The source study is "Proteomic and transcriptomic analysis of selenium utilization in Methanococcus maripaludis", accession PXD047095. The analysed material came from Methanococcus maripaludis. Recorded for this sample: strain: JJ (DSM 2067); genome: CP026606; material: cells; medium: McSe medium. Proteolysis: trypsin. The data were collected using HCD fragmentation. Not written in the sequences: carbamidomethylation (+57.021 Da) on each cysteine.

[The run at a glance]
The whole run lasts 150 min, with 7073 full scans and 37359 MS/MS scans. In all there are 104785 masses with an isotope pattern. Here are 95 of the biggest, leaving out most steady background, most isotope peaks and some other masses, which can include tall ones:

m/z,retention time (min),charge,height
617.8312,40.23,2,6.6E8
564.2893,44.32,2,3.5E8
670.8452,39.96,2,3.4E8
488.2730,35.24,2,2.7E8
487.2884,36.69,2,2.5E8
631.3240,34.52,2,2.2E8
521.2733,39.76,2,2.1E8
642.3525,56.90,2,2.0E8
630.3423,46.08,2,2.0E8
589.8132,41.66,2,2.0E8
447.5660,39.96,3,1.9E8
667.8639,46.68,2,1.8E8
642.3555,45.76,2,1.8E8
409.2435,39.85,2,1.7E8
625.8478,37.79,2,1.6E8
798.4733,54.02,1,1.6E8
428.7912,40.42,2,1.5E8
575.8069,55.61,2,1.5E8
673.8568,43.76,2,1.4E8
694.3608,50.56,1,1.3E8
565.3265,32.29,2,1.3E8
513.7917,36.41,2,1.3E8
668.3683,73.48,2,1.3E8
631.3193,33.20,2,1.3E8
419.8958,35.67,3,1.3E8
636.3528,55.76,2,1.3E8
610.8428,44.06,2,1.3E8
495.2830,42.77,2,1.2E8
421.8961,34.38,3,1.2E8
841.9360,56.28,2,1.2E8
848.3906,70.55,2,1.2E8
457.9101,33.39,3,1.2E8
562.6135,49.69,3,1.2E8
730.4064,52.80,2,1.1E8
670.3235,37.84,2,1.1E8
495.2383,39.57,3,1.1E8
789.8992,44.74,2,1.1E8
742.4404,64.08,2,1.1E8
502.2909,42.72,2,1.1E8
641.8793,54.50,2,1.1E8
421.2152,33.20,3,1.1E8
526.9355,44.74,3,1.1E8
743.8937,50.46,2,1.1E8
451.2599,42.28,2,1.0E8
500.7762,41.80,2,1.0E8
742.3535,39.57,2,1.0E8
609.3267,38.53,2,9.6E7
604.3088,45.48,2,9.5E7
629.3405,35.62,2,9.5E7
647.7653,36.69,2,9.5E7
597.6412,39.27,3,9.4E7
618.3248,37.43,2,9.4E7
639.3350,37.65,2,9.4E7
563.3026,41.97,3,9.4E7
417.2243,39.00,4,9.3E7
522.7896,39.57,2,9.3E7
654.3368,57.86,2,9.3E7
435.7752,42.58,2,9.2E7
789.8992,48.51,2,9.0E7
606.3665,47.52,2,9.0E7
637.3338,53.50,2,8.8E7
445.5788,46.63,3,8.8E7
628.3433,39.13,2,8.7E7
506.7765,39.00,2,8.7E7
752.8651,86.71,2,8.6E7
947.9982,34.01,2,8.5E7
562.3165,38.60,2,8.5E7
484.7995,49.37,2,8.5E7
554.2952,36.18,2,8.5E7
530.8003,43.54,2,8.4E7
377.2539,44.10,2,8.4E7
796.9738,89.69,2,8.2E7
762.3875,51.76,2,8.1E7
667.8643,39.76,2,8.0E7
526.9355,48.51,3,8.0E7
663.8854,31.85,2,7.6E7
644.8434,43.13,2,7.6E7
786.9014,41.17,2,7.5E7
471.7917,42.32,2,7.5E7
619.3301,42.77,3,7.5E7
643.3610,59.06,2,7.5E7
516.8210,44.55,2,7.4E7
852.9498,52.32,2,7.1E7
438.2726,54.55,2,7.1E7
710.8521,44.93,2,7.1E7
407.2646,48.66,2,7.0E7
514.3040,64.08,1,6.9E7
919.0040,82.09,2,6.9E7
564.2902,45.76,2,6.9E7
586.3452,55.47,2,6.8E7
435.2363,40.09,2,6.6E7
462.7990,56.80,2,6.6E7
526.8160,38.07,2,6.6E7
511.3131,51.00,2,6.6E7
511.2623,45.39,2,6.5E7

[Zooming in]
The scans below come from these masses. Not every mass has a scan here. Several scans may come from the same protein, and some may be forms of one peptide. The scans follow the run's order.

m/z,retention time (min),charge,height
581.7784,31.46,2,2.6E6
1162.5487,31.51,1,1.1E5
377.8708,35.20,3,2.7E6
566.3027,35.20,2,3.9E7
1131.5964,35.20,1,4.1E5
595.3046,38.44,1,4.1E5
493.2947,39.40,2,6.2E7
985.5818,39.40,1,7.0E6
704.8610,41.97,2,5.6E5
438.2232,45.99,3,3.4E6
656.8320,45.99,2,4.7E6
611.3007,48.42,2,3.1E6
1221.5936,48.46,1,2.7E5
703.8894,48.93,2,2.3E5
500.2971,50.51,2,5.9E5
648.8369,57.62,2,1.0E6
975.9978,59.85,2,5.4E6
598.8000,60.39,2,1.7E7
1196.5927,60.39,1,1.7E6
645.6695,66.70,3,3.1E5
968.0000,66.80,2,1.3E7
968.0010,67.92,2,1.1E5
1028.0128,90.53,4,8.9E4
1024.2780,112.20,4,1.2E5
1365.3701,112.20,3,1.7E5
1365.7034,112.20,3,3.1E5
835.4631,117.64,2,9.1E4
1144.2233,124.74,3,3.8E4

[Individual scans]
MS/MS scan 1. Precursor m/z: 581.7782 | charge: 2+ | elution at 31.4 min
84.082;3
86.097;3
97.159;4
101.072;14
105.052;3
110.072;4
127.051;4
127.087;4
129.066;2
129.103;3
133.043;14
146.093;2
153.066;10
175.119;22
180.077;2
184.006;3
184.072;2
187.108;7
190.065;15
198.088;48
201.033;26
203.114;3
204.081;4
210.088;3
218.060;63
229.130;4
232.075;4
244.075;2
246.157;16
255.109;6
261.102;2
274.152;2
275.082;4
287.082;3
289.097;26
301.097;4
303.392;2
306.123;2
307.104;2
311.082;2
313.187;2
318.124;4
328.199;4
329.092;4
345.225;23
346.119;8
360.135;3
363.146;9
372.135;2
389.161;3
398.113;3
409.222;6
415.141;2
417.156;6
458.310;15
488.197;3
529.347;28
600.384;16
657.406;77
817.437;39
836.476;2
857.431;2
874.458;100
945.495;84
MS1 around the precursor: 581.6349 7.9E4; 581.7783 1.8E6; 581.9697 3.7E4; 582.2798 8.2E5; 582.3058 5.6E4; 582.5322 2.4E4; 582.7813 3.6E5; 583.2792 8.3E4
Putative peptide: GCAGCGAAIVAR, secure, 99%
Protein: Pyruvate ferredoxin oxidoreductase beta subunit (porD, Q9P9E4)
Assignments: [(175.12, "y1"), (246.16, "y2"), (345.23, "y3"), (458.31, "y4"), (529.35, "y5"), (600.38, "y6"), (657.41, "y7"), (817.44, "y8"), (409.22, "y8++"), (874.46, "y9"), (945.50, "y10"), (218.06, "b2"), (289.10, "b3"), (346.12, "b4"), (229.13, "y2-NH3"), (328.20, "y3-NH3"), (857.43, "y9-NH3"), (190.07, "a2"), (261.10, "a3"), (318.12, "a4"), (101.07, "internal AG-CO"), (129.07, "internal AG"), (204.08, "internal CA-CO"), (232.08, "internal CA"), (275.08, "internal GCG"), (313.19, "internal GAAI"), (360.14, "internal CGAA"), (86.10, "imm L/I"), (133.04, "imm C(cam)")]

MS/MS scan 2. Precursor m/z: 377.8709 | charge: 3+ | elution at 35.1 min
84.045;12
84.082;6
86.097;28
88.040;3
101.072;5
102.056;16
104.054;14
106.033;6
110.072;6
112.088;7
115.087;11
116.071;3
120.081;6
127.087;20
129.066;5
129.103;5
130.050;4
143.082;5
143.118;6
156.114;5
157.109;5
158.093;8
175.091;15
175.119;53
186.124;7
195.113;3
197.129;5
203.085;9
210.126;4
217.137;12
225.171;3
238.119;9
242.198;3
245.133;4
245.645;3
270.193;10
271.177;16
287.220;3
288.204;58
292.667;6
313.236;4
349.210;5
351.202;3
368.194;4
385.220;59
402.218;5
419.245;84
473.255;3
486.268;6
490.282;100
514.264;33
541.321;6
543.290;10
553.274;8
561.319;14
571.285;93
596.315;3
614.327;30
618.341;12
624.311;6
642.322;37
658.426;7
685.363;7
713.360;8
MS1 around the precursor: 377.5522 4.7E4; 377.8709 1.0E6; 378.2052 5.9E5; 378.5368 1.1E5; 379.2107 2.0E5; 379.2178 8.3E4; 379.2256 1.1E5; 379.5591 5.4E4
Putative peptide: RIDEGAAMIR, secure, 99%
Protein: Pyridoxal 5'-phosphate synthase subunit PdxS (pdxS, Q6M115)
Assignments: [(175.12, "y1"), (288.20, "y2"), (419.25, "y3"), (210.13, "y3++"), (490.28, "y4"), (245.65, "y4++"), (561.32, "y5"), (618.34, "y6"), (270.19, "b2"), (385.22, "b3"), (514.26, "b4"), (571.29, "b5"), (642.32, "b6"), (713.36, "b7"), (157.11, "y1-H2O"), (158.09, "y1-NH3"), (271.18, "y2-NH3"), (402.22, "y3-NH3"), (473.26, "y4-NH3"), (127.09, "b2-NH3++"), (368.19, "b3-NH3"), (553.27, "b5-H2O"), (624.31, "b6-H2O"), (242.20, "a2"), (486.27, "a4"), (543.29, "a5"), (614.33, "a6"), (685.36, "a7"), (101.07, "internal GA-CO"), (115.09, "internal AA-CO"), (129.07, "internal GA"), (143.08, "internal AA"), (175.09, "internal AM-CO"), (203.09, "internal AM"), (217.14, "internal MI-CO"), (245.13, "internal MI"), (84.05, "imm E-H2O"), (86.10, "imm L/I"), (88.04, "imm D"), (102.06, "imm E"), (104.05, "imm M"), (112.09, "imm R-NH3")]

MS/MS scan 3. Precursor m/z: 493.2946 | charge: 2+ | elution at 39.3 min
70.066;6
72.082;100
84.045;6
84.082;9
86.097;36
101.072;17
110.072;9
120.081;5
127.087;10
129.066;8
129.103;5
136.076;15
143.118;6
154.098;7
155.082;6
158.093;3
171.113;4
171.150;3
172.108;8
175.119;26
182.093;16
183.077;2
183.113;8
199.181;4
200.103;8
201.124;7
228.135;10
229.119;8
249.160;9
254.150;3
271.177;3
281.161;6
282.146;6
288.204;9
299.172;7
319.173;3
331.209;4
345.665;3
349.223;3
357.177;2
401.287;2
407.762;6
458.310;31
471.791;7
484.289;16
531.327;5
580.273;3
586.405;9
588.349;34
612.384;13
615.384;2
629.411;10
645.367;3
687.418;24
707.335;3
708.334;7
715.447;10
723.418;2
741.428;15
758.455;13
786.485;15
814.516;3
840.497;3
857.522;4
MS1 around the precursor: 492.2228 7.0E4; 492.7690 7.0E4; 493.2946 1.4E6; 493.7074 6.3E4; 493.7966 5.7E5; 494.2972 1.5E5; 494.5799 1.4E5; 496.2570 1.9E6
Putative peptide: QAVVGSIGVR, secure, 99%
Protein: Protease-4 (sppA, A0A2L1CCS4)
Assignments: [(175.12, "y1"), (331.21, "y3"), (531.33, "y5"), (588.35, "y6"), (687.42, "y7"), (786.49, "y8"), (857.52, "y9"), (200.10, "b2"), (299.17, "b3"), (158.09, "y1-NH3"), (840.50, "y9-NH3"), (182.09, "b2-H2O"), (183.08, "b2-NH3"), (281.16, "b3-H2O"), (282.15, "b3-NH3"), (101.07, "a1"), (172.11, "a2"), (271.18, "a3"), (484.29, "precursor-H2O++"), (143.12, "internal AV-CO"), (171.11, "internal AV"), (183.11, "internal SI-H2O"), (201.12, "internal SI"), (72.08, "imm V"), (84.05, "imm Q-NH3"), (86.10, "imm L/I")]

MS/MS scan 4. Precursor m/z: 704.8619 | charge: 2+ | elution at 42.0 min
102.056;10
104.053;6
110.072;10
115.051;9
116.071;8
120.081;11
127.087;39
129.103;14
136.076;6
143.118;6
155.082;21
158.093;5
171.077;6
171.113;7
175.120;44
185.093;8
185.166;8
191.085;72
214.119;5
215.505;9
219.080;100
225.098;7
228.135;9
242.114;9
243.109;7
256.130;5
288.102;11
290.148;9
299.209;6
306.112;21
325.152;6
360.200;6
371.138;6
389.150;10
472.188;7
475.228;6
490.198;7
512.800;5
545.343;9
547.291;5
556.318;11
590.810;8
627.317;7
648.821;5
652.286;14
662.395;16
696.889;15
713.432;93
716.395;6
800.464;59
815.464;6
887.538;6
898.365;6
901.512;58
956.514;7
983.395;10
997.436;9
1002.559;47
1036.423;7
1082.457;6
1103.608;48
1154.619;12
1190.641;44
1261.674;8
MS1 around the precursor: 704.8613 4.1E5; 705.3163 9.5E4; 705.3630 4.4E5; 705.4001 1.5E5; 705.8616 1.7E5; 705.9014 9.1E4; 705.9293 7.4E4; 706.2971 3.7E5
Putative peptide: M(ox)ASTTTSPAGSLIR, secure, 99%
Protein: Pyruvate ferredoxin oxidoreductase beta subunit (porD, Q9P9E4)
Assignments: [(175.12, "y1"), (545.34, "y5"), (713.43, "y7"), (800.46, "y8"), (901.51, "y9"), (1002.56, "y10"), (1103.61, "y11"), (1190.64, "y12"), (1261.67, "y13"), (219.08, "b2"), (306.11, "b3"), (158.09, "y1-NH3"), (155.08, "b2-CH4SO"), (242.11, "b3-CH4SO"), (288.10, "b3-H2O"), (389.15, "b4-H2O"), (490.20, "b5-H2O"), (191.09, "a2"), (185.09, "internal SP"), (256.13, "internal SPA"), (104.05, "imm M")]

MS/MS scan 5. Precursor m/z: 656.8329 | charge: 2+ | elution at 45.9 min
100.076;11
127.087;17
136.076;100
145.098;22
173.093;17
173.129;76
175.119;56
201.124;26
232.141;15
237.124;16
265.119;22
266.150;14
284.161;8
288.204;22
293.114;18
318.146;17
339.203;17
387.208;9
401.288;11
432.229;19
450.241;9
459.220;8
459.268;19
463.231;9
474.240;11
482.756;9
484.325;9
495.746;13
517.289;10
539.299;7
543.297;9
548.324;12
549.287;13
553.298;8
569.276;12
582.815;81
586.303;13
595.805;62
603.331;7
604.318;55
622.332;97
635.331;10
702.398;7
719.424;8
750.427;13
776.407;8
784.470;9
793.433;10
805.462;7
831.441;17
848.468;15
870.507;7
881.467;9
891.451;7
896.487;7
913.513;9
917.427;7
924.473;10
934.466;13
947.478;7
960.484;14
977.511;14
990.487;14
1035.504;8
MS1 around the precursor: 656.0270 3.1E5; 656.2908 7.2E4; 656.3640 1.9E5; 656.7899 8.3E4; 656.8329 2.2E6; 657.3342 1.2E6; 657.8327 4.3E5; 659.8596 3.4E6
Putative peptide: ATYEEK(carb)M(ox)LIR, probable, 90%
Protein: UPF0210 protein MMP1427 (MMP1427, Q6LXC5)
Assignments: [(175.12, "y1"), (288.20, "y2"), (401.29, "y3"), (548.32, "y4"), (719.42, "y5"), (848.47, "y6"), (977.51, "y7"), (173.09, "b2"), (484.33, "y4-CH4SO"), (702.40, "y5-NH3"), (784.47, "y6-CH4SO"), (831.44, "y6-NH3"), (913.51, "y7-CH4SO"), (960.48, "y7-NH3"), (318.15, "b3-H2O"), (145.10, "a2"), (432.23, "internal K(carb)M(ox)L"), (136.08, "imm Y")]

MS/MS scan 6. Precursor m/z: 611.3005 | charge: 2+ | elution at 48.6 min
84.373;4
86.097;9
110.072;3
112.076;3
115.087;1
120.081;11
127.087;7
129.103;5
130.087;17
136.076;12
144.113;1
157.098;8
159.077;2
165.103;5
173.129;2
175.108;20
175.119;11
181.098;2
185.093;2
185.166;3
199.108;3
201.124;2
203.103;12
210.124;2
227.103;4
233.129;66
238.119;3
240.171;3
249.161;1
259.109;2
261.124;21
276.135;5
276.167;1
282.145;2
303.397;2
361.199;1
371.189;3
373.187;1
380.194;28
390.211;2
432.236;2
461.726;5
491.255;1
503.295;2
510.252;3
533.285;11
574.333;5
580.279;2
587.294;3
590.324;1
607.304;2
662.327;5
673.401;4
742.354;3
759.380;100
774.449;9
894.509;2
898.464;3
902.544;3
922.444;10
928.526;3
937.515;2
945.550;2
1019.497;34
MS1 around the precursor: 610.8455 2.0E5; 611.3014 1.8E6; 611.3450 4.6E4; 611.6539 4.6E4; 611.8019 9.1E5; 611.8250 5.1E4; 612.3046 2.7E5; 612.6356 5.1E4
Putative peptide: TTPYPETAWR, secure, 99%
Protein: Pyruvate ferredoxin oxidoreductase beta subunit (porD, Q9P9E4)
Assignments: [(175.12, "y1"), (361.20, "y2"), (432.24, "y3"), (533.29, "y4"), (662.33, "y5"), (759.38, "y6"), (380.19, "y6++"), (922.44, "y7"), (461.73, "y7++"), (1019.50, "y8"), (510.25, "y8++"), (203.10, "b2"), (742.35, "y6-NH3"), (371.19, "y6-H2O++"), (185.09, "b2-H2O"), (282.15, "b3-H2O"), (175.11, "a2"), (181.10, "internal TP-H2O"), (199.11, "internal TP"), (227.10, "internal PE"), (233.13, "internal PY-CO"), (261.12, "internal PY"), (136.08, "imm Y")]

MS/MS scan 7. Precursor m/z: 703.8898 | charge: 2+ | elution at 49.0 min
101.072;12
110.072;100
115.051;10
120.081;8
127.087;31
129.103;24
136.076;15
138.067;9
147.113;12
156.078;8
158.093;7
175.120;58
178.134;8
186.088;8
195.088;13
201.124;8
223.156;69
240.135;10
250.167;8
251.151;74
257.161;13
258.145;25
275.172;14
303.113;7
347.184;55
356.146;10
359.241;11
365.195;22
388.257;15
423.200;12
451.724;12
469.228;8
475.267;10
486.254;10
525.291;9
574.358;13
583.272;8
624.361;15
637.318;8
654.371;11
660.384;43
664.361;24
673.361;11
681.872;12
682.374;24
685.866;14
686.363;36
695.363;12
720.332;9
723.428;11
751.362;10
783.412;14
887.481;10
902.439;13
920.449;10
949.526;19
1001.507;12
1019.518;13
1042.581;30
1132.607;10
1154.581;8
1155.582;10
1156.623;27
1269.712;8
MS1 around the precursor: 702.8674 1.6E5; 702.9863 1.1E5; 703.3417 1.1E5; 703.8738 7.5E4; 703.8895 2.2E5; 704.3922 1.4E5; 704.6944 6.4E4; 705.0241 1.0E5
Putative peptide: HLNPEEISVIQK, secure, 99%
Protein: Pyruvate ferredoxin oxidoreductase beta subunit (porD, Q9P9E4)
Assignments: [(147.11, "y1"), (275.17, "y2"), (388.26, "y3"), (574.36, "y5"), (1042.58, "y9"), (1156.62, "y10"), (1269.71, "y11"), (251.15, "b2"), (365.20, "b3"), (720.33, "b6"), (920.45, "b8"), (1019.52, "b9"), (1132.61, "b10"), (129.10, "y1-H2O"), (257.16, "y2-H2O"), (258.15, "y2-NH3"), (347.18, "b3-H2O"), (902.44, "b8-H2O"), (451.72, "b8-H2O++"), (1001.51, "b9-H2O"), (223.16, "a2"), (201.12, "internal IS"), (356.15, "internal PEE"), (469.23, "internal PEEI"), (101.07, "imm Q"), (110.07, "imm H")]

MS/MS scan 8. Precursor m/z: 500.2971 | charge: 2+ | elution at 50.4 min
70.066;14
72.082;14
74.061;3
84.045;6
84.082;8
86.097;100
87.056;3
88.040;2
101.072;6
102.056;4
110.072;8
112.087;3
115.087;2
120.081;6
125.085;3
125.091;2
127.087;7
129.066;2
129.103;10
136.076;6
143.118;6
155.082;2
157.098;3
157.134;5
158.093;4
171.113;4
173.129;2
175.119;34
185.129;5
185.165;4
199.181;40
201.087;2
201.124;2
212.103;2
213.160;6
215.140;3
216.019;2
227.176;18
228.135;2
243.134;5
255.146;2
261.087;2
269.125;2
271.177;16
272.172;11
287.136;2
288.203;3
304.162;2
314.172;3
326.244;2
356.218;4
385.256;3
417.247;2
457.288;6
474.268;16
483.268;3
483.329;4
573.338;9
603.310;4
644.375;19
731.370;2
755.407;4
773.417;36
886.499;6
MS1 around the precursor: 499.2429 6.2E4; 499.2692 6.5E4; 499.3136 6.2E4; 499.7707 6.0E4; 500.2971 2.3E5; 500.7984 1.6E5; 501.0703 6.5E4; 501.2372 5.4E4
Putative peptide: ILEAVGLER, secure, 99%
Protein: UPF0210 protein MMP1427 (MMP1427, Q6LXC5) (or a close relative)
Assignments: [(175.12, "y1"), (304.16, "y2"), (417.25, "y3"), (474.27, "y4"), (573.34, "y5"), (644.38, "y6"), (773.42, "y7"), (886.50, "y8"), (227.18, "b2"), (356.22, "b3"), (158.09, "y1-NH3"), (287.14, "y2-NH3"), (755.41, "y7-H2O"), (199.18, "a2"), (129.10, "internal VG-CO"), (143.12, "internal AV-CO"), (157.10, "internal VG"), (171.11, "internal AV"), (201.09, "internal EA"), (215.14, "internal LE-CO"), (228.14, "internal AVG"), (243.13, "internal LE"), (314.17, "internal LEA"), (72.08, "imm V"), (84.05, "imm E-H2O"), (86.10, "imm L/I"), (102.06, "imm E"), (112.09, "imm R-NH3")]

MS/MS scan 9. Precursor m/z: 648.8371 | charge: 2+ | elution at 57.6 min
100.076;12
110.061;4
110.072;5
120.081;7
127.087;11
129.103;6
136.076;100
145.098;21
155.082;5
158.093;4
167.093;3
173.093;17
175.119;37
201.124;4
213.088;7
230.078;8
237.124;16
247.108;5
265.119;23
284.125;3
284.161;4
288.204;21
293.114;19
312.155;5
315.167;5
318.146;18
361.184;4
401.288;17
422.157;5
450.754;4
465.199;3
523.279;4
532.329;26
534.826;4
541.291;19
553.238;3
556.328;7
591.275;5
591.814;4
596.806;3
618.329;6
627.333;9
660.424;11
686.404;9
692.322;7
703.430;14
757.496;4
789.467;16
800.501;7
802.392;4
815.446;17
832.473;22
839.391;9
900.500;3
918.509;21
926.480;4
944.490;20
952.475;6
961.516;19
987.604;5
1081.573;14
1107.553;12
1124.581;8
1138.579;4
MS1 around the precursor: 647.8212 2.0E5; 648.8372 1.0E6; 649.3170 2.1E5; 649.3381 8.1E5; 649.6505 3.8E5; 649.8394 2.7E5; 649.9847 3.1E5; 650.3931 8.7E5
Relative to scan 5, the neutral mass is about 15.99 Da lighter. Shared peaks include that scan's b2, y1, y2 and y3. Shifted by that mass: scan 5's y4 to 532.33, y5 to 703.43, y6 to 832.47, y7 to 961.52.
Putative peptide: ATYEEK(carb)MLIR, probable, 90%
Protein: UPF0210 protein MMP1427 (MMP1427, Q6LXC5)
Assignments: [(175.12, "y1"), (288.20, "y2"), (401.29, "y3"), (532.33, "y4"), (703.43, "y5"), (832.47, "y6"), (961.52, "y7"), (1124.58, "y8"), (173.09, "b2"), (465.20, "b4"), (158.09, "y1-NH3"), (686.40, "y5-NH3"), (815.45, "y6-NH3"), (944.49, "y7-NH3"), (1107.55, "y8-NH3"), (155.08, "b2-H2O"), (318.15, "b3-H2O"), (145.10, "a2"), (237.12, "internal TY-CO"), (247.11, "internal TY-H2O"), (265.12, "internal TY"), (293.11, "internal YE"), (422.16, "internal YEE"), (136.08, "imm Y")]

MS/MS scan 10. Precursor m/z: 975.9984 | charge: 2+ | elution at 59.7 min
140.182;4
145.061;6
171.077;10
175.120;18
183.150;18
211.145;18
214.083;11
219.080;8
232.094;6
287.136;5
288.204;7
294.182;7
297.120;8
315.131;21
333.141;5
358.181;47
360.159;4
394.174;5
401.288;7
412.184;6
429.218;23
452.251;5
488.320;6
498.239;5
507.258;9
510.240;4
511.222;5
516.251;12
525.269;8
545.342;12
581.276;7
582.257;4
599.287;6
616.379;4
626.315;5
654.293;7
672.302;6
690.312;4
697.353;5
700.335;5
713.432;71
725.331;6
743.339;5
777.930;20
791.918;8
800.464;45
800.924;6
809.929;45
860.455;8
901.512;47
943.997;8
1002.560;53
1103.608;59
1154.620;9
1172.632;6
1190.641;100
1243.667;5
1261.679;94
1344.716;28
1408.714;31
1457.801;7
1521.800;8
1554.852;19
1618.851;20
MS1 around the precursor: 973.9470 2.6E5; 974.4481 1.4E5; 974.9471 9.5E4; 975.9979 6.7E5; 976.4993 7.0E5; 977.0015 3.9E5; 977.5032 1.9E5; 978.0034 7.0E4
Compared with scan 4, the neutral mass is about 542.27 Da heavier. Shared peaks include that scan's y5, y7, y8, y9, y10, y11, y12 and y13.
Putative peptide: SGSTPLM(ox)ASTTTSPAGSLIR, secure, 99%
Protein: Pyruvate ferredoxin oxidoreductase beta subunit (porD, Q9P9E4)
Assignments: [(175.12, "y1"), (288.20, "y2"), (401.29, "y3"), (488.32, "y4"), (545.34, "y5"), (616.38, "y6"), (713.43, "y7"), (800.46, "y8"), (901.51, "y9"), (1002.56, "y10"), (1103.61, "y11"), (1190.64, "y12"), (1261.68, "y13"), (1408.71, "y14"), (1521.80, "y15"), (1618.85, "y16"), (809.93, "y16++"), (860.46, "y17++"), (145.06, "b2"), (232.09, "b3"), (333.14, "b4"), (690.31, "b7"), (1172.63, "y12-H2O"), (1243.67, "y13-H2O"), (1344.72, "y14-CH4SO"), (1457.80, "y15-CH4SO"), (1554.85, "y16-CH4SO"), (777.93, "y16-CH4SO++"), (800.92, "y16-H2O++"), (214.08, "b3-H2O"), (315.13, "b4-H2O"), (412.18, "b5-H2O"), (525.27, "b6-H2O"), (626.32, "b7-CH4SO"), (672.30, "b7-H2O"), (697.35, "b8-CH4SO"), (743.34, "b8-H2O"), (944.00, "precursor-CH4SO++"), (183.15, "internal PL-CO"), (211.15, "internal PL"), (219.08, "internal M(ox)A"), (358.18, "internal PLM(ox)"), (429.22, "internal PLM(ox)A"), (516.25, "internal PLM(ox)AS")]

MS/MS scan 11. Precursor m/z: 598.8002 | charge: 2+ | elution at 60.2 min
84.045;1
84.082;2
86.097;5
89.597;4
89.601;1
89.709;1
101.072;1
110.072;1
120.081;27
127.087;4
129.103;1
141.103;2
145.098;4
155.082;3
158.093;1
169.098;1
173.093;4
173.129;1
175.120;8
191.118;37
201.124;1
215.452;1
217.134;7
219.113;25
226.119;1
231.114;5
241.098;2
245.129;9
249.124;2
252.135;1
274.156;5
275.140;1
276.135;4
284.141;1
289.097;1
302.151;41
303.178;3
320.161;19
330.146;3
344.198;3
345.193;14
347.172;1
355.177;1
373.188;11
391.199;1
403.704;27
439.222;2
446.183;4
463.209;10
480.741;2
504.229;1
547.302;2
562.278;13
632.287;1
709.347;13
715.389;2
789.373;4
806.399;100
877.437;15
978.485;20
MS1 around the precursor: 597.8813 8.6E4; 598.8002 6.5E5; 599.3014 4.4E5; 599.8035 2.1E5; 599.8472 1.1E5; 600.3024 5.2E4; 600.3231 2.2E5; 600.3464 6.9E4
Putative peptide: AFTAPFVCGAR, secure, 99%
Protein: Pyridoxal 5'-phosphate synthase subunit PdxS (pdxS, Q6M115)
Assignments: [(175.12, "y1"), (303.18, "y3"), (463.21, "y4"), (562.28, "y5"), (709.35, "y6"), (355.18, "y6++"), (806.40, "y7"), (403.70, "y7++"), (877.44, "y8"), (439.22, "y8++"), (978.49, "y9"), (219.11, "b2"), (320.16, "b3"), (391.20, "b4"), (158.09, "y1-NH3"), (446.18, "y4-NH3"), (789.37, "y7-NH3"), (480.74, "y9-H2O++"), (302.15, "b3-H2O"), (373.19, "b4-H2O"), (191.12, "a2"), (141.10, "internal AP-CO"), (145.10, "internal TA-CO"), (155.08, "internal TA-H2O"), (169.10, "internal AP"), (173.09, "internal TA"), (217.13, "internal PF-CO"), (231.11, "internal FT-H2O"), (245.13, "internal PF"), (249.12, "internal FT"), (289.10, "internal CGA"), (344.20, "internal PFV"), (504.23, "internal PFVC"), (632.29, "internal PFVCGA"), (120.08, "imm F")]

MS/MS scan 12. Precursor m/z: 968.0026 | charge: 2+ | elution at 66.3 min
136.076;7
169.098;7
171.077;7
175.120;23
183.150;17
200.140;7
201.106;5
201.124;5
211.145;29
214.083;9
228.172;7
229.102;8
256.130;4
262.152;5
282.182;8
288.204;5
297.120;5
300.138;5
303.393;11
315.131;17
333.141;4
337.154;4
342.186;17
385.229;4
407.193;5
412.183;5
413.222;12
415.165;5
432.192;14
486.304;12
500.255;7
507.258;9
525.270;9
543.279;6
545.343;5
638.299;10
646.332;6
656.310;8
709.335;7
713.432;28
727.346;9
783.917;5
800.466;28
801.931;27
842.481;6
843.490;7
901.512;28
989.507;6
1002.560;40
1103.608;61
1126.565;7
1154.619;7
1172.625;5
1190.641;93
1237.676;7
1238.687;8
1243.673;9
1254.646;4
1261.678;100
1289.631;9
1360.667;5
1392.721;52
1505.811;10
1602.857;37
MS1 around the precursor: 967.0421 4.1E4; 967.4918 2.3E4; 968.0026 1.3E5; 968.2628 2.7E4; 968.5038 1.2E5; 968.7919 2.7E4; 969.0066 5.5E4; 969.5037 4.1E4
Compared with scan 10, the neutral mass is about 15.99 Da lighter. Recurring here: scan 10's y5, y7, y8, y9, y10, y11, y12 and y13. Shifted by that mass, divided by the ion's charge: scan 10's y14 to 1392.72, y15 to 1505.81, y16 to 1602.86, y16++ to 801.93.
Putative peptide: SGSTPLMASTTTSPAGSLIR, secure, 99%
Protein: Pyruvate ferredoxin oxidoreductase beta subunit (porD, Q9P9E4)
Assignments: [(175.12, "y1"), (288.20, "y2"), (545.34, "y5"), (713.43, "y7"), (800.47, "y8"), (901.51, "y9"), (1002.56, "y10"), (1103.61, "y11"), (1190.64, "y12"), (1261.68, "y13"), (1392.72, "y14"), (1505.81, "y15"), (1602.86, "y16"), (801.93, "y16++"), (333.14, "b4"), (543.28, "b6"), (1172.63, "y12-H2O"), (1243.67, "y13-H2O"), (214.08, "b3-H2O"), (315.13, "b4-H2O"), (412.18, "b5-H2O"), (525.27, "b6-H2O"), (656.31, "b7-H2O"), (727.35, "b8-H2O"), (169.10, "internal PA"), (183.15, "internal PL-CO"), (201.12, "internal SL"), (211.15, "internal PL"), (256.13, "internal SPA"), (342.19, "internal PLM"), (413.22, "internal PLMA"), (500.26, "internal PLMAS")]

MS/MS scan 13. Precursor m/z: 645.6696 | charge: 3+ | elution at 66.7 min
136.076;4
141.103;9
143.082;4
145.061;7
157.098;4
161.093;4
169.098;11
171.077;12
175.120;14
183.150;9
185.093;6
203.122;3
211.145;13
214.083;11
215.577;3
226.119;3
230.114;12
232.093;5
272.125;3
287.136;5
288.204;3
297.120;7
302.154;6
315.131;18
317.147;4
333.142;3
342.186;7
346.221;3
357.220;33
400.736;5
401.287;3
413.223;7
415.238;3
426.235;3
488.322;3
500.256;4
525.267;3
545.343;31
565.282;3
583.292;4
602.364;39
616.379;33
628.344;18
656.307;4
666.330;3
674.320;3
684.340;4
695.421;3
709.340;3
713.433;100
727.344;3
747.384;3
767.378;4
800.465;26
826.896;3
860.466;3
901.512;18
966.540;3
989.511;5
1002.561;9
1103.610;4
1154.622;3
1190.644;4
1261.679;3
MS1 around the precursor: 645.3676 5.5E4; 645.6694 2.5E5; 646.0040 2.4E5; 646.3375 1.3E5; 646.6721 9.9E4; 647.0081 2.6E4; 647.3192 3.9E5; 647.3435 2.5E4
Same neutral mass as scan 12, at another charge and at about the same time. Recurring here: scan 12's y5, y7, y8, y9, y10, y11, y12 and y13.
Putative peptide: SGSTPLMASTTTSPAGSLIR, secure, 99%
Protein: Pyruvate ferredoxin oxidoreductase beta subunit (porD, Q9P9E4)
Assignments: [(175.12, "y1"), (288.20, "y2"), (401.29, "y3"), (488.32, "y4"), (545.34, "y5"), (616.38, "y6"), (713.43, "y7"), (357.22, "y7++"), (800.47, "y8"), (400.74, "y8++"), (901.51, "y9"), (1002.56, "y10"), (1103.61, "y11"), (1190.64, "y12"), (1261.68, "y13"), (145.06, "b2"), (232.09, "b3"), (333.14, "b4"), (674.32, "b7"), (695.42, "y7-H2O"), (214.08, "b3-H2O"), (315.13, "b4-H2O"), (525.27, "b6-H2O"), (656.31, "b7-H2O"), (727.34, "b8-H2O"), (141.10, "internal PA-CO"), (157.10, "internal SP-CO"), (169.10, "internal PA"), (183.15, "internal PL-CO"), (185.09, "internal SP"), (211.15, "internal PL"), (226.12, "internal PAG"), (342.19, "internal PLM"), (413.22, "internal PLMA"), (426.24, "internal PAGSL"), (500.26, "internal PLMAS")]

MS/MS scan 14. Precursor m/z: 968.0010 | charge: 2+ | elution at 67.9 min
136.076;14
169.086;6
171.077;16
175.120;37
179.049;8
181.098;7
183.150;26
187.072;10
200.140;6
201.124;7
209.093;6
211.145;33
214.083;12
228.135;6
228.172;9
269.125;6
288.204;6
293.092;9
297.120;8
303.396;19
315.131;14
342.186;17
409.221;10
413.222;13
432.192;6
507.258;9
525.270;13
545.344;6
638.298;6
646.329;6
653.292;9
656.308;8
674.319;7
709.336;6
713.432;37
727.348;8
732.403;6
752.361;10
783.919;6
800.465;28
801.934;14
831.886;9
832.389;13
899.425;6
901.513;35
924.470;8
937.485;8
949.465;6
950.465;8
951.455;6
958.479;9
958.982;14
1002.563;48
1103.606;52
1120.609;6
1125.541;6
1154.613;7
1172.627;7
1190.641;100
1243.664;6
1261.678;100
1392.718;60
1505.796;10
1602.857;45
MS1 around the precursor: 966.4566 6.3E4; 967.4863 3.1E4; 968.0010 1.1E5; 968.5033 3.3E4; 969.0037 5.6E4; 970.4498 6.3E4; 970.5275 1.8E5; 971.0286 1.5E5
Same neutral mass as scan 13, in a different charge state. Shared peaks include scan 13's y5, y7, y8, y9, y10, y11, y12 and y13.
Putative peptide: SGSTPLMASTTTSPAGSLIR, secure, 99%
Protein: Pyruvate ferredoxin oxidoreductase beta subunit (porD, Q9P9E4)
Assignments: [(175.12, "y1"), (288.20, "y2"), (545.34, "y5"), (713.43, "y7"), (800.47, "y8"), (901.51, "y9"), (1002.56, "y10"), (1103.61, "y11"), (1190.64, "y12"), (1261.68, "y13"), (1392.72, "y14"), (1505.80, "y15"), (1602.86, "y16"), (801.93, "y16++"), (674.32, "b7"), (832.39, "b9"), (1172.63, "y12-H2O"), (1243.66, "y13-H2O"), (214.08, "b3-H2O"), (315.13, "b4-H2O"), (525.27, "b6-H2O"), (656.31, "b7-H2O"), (727.35, "b8-H2O"), (646.33, "a7"), (183.15, "internal PL-CO"), (201.12, "internal SL"), (211.15, "internal PL"), (342.19, "internal PLM"), (413.22, "internal PLMA")]

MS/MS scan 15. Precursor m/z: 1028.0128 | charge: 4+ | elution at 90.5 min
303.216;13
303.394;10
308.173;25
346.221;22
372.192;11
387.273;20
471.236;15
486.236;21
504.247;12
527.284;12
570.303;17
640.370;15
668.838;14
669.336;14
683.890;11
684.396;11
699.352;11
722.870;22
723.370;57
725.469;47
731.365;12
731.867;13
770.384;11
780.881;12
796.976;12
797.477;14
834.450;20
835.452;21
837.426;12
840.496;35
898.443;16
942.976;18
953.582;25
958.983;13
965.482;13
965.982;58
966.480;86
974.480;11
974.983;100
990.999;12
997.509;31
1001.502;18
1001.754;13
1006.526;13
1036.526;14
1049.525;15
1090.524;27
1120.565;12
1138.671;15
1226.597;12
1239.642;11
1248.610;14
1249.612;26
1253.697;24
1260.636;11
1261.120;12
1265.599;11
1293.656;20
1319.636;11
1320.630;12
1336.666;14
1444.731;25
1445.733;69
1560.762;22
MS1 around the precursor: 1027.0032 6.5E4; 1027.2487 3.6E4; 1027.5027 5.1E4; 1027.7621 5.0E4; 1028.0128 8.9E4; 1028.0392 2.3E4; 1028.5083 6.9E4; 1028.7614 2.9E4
Putative peptide: no confident match

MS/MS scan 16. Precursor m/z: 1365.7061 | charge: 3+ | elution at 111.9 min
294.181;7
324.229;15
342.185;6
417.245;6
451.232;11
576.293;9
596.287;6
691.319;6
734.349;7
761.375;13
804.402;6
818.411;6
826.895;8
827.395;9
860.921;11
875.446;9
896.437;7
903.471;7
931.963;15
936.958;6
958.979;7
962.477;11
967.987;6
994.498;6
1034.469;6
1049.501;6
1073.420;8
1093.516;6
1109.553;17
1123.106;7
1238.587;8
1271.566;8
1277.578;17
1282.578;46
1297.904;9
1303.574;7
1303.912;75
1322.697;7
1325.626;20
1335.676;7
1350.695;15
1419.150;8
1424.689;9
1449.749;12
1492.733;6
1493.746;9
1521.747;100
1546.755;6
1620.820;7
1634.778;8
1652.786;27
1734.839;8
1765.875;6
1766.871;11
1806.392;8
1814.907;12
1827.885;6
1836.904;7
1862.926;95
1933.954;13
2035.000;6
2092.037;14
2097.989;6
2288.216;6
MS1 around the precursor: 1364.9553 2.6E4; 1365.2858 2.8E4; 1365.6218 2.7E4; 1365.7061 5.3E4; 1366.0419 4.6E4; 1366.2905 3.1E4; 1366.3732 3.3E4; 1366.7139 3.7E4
Putative peptide: IIPVP(ox)GKDVGDYVEYGGLLGTAPIMPVSEFSSEELIER with an M+2 precursor, probable, 90%
Protein: UPF0210 protein MMP1427 (MMP1427, Q6LXC5)
Assignments: [(417.25, "y3"), (875.45, "y7"), (962.48, "y8"), (1109.55, "y9"), (1238.59, "y10"), (1325.63, "y11"), (1424.69, "y12"), (1521.75, "y13"), (761.38, "y13++"), (1652.79, "y14"), (826.90, "y14++"), (1765.88, "y15"), (1862.93, "y16"), (931.96, "y16++"), (1933.95, "y17"), (2035.00, "y18"), (2092.04, "y19"), (1493.75, "y27++"), (324.23, "b3"), (1634.78, "y14-H2O"), (958.98, "y17-NH3++"), (342.19, "internal PIM"), (827.40, "y14++ isotope"), (1766.87, "y15 isotope")]

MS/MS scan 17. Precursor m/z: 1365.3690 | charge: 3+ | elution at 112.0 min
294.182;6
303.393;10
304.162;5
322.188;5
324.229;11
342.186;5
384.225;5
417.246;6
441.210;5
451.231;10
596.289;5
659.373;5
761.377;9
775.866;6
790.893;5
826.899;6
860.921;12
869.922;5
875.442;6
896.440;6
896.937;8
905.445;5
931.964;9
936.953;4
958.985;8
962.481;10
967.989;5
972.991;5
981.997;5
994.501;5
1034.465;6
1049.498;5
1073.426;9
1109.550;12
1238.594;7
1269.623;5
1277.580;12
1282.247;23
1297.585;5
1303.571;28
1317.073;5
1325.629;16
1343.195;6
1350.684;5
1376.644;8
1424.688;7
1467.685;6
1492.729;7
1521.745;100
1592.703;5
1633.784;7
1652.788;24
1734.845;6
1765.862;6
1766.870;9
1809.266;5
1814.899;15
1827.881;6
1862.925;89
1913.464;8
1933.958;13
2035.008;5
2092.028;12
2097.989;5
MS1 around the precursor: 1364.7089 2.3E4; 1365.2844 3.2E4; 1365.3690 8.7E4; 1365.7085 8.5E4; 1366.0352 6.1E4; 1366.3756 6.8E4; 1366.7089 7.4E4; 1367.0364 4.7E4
Putative peptide: IIPVP(ox)GKDVGDYVEYGGLLGTAPIMPVSEFSSEELIER with an M+1 precursor, probable, 85%; none of these, outside chance, 15%
Protein: UPF0210 protein MMP1427 (MMP1427, Q6LXC5)
Assignments: [(304.16, "y2"), (417.25, "y3"), (659.37, "y5"), (875.44, "y7"), (962.48, "y8"), (1109.55, "y9"), (1238.59, "y10"), (1325.63, "y11"), (1424.69, "y12"), (1521.75, "y13"), (761.38, "y13++"), (1652.79, "y14"), (826.90, "y14++"), (1765.86, "y15"), (1862.93, "y16"), (931.96, "y16++"), (1933.96, "y17"), (2035.01, "y18"), (2092.03, "y19"), (324.23, "b3"), (342.19, "internal PIM"), (1766.87, "y15 isotope")]

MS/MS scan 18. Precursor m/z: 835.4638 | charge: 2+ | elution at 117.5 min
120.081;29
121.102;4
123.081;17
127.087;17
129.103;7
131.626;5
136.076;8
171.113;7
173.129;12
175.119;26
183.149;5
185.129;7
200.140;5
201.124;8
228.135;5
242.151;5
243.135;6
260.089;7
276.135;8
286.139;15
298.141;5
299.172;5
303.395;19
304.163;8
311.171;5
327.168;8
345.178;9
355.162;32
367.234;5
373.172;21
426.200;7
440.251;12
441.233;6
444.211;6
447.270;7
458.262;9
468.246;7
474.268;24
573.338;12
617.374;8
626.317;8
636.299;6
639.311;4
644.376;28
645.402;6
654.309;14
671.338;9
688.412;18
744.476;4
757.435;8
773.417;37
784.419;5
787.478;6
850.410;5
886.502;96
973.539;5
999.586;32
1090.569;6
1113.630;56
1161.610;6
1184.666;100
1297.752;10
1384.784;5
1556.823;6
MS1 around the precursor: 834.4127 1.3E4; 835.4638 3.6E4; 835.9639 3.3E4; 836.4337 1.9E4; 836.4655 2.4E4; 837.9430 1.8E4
Relative to scan 8, the neutral mass is about 670.33 Da heavier. The peaks in common include that scan's y1, y2, y4, y5, y6, y7 and y8.
Putative peptide: IGDSIANILEAVGLER, secure, 99%
Protein: UPF0210 protein MMP1427 (MMP1427, Q6LXC5) (or a close relative)
Assignments: [(175.12, "y1"), (304.16, "y2"), (474.27, "y4"), (573.34, "y5"), (644.38, "y6"), (773.42, "y7"), (886.50, "y8"), (999.59, "y9"), (1113.63, "y10"), (1184.67, "y11"), (1297.75, "y12"), (1384.78, "y13"), (1556.82, "y15"), (171.11, "b2"), (286.14, "b3"), (373.17, "b4"), (671.34, "b7"), (784.42, "b8"), (355.16, "b4-H2O"), (468.25, "b5-H2O"), (654.31, "b7-NH3"), (345.18, "a4"), (173.13, "internal SI-CO"), (185.13, "internal IA"), (200.14, "internal NI-CO"), (201.12, "internal SI"), (228.14, "internal NI"), (243.14, "internal LE"), (260.09, "internal GDS"), (299.17, "internal IAN")]

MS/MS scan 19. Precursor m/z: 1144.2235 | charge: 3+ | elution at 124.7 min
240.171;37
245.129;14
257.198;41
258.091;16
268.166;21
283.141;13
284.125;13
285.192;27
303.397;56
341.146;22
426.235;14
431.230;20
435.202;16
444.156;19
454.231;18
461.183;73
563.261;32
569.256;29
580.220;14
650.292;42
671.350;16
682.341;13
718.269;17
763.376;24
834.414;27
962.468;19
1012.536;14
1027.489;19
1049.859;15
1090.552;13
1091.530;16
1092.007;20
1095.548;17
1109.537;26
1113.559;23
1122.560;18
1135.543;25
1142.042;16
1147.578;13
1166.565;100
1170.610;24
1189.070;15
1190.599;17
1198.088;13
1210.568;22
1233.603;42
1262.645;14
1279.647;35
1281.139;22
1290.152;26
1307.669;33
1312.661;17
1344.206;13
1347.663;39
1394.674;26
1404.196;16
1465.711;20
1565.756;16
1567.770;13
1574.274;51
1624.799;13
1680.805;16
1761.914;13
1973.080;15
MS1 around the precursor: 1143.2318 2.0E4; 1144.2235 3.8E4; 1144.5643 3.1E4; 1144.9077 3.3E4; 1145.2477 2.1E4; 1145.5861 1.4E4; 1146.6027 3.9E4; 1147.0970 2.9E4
Putative peptide: GKYGEEK(hib)VNVIAFGGDGGTADIGFQALSGAMER, outside chance, 20%; GK(hib)YGEEKVNVIAFGGDGGTADIGFQALSGAMER, outside chance, 20%; none of these, uncertain, 60%
Protein: Pyruvate ferredoxin oxidoreductase beta subunit (porD, Q9P9E4), if the peptide is right
Assignments, taking the likeliest candidate: [(435.20, "y3"), (563.26, "y5"), (650.29, "y6"), (763.38, "y7"), (834.41, "y8"), (962.47, "y9"), (1109.54, "y10"), (1166.57, "y11"), (1279.65, "y12"), (1394.67, "y13"), (1465.71, "y14"), (1680.81, "y17"), (1091.53, "b9"), (1190.60, "b10")]

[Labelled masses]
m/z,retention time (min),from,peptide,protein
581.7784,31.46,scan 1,GCAGCGAAIVAR,porD
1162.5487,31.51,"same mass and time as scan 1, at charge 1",GCAGCGAAIVAR,porD
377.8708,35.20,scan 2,RIDEGAAMIR,pdxS
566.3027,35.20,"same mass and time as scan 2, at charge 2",RIDEGAAMIR,pdxS
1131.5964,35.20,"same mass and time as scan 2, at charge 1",RIDEGAAMIR,pdxS
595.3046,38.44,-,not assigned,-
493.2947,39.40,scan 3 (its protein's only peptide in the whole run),QAVVGSIGVR,sppA (rests on one peptide)
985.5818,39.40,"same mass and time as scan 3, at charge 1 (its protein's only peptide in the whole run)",QAVVGSIGVR,sppA (rests on one peptide)
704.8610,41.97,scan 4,M(ox)ASTTTSPAGSLIR,porD
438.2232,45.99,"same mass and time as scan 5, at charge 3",ATYEEK(carb)M(ox)LIR,MMP1427
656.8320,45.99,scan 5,ATYEEK(carb)M(ox)LIR,MMP1427
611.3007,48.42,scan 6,TTPYPETAWR,porD
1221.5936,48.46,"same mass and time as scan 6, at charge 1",TTPYPETAWR,porD
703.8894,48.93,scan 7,HLNPEEISVIQK,porD
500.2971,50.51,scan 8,ILEAVGLER,MMP1427 (or a close relative)
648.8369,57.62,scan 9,ATYEEK(carb)MLIR,MMP1427
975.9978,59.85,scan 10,SGSTPLM(ox)ASTTTSPAGSLIR,porD
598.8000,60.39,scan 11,AFTAPFVCGAR,pdxS
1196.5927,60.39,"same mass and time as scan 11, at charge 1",AFTAPFVCGAR,pdxS
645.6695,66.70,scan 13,SGSTPLMASTTTSPAGSLIR,porD
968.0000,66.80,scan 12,SGSTPLMASTTTSPAGSLIR,porD
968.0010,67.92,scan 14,SGSTPLMASTTTSPAGSLIR,porD
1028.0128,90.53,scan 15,not assigned,-
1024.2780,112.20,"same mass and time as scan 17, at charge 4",IIPVP(ox)GKDVGDYVEYGGLLGTAPIMPVSEFSSEELIER with an M+1 precursor,MMP1427
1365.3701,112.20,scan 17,IIPVP(ox)GKDVGDYVEYGGLLGTAPIMPVSEFSSEELIER with an M+1 precursor,MMP1427
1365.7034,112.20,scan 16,IIPVP(ox)GKDVGDYVEYGGLLGTAPIMPVSEFSSEELIER with an M+2 precursor,MMP1427
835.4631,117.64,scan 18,IGDSIANILEAVGLER,MMP1427 (or a close relative)
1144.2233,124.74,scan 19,GKYGEEK(hib)VNVIAFGGDGGTADIGFQALSGAMER (only a guess),"porD, if the peptide is right"

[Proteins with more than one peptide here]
- Scans 1, 4, 6, 7, 10, 12, 13 and 14: 5 peptides of Pyruvate ferredoxin oxidoreductase beta subunit (porD, Q9P9E4). These scans cover residues 18-29, 52-61, 145-164 and 276-287 of its 298 residues. Scan 19 may belong here too.
- Scans 2 and 11: 2 peptides of Pyridoxal 5'-phosphate synthase subunit PdxS (pdxS, Q6M115). These scans cover residues 120-130 and 138-147 of its 299 residues.
- Scans 5, 8, 9, 16, 17 and 18: 4 peptides of UPF0210 protein MMP1427 (MMP1427, Q6LXC5). These scans cover residues 131-140, 288-303 and 408-445 of its 458 residues. 2 of the peptides could also come from a close relative.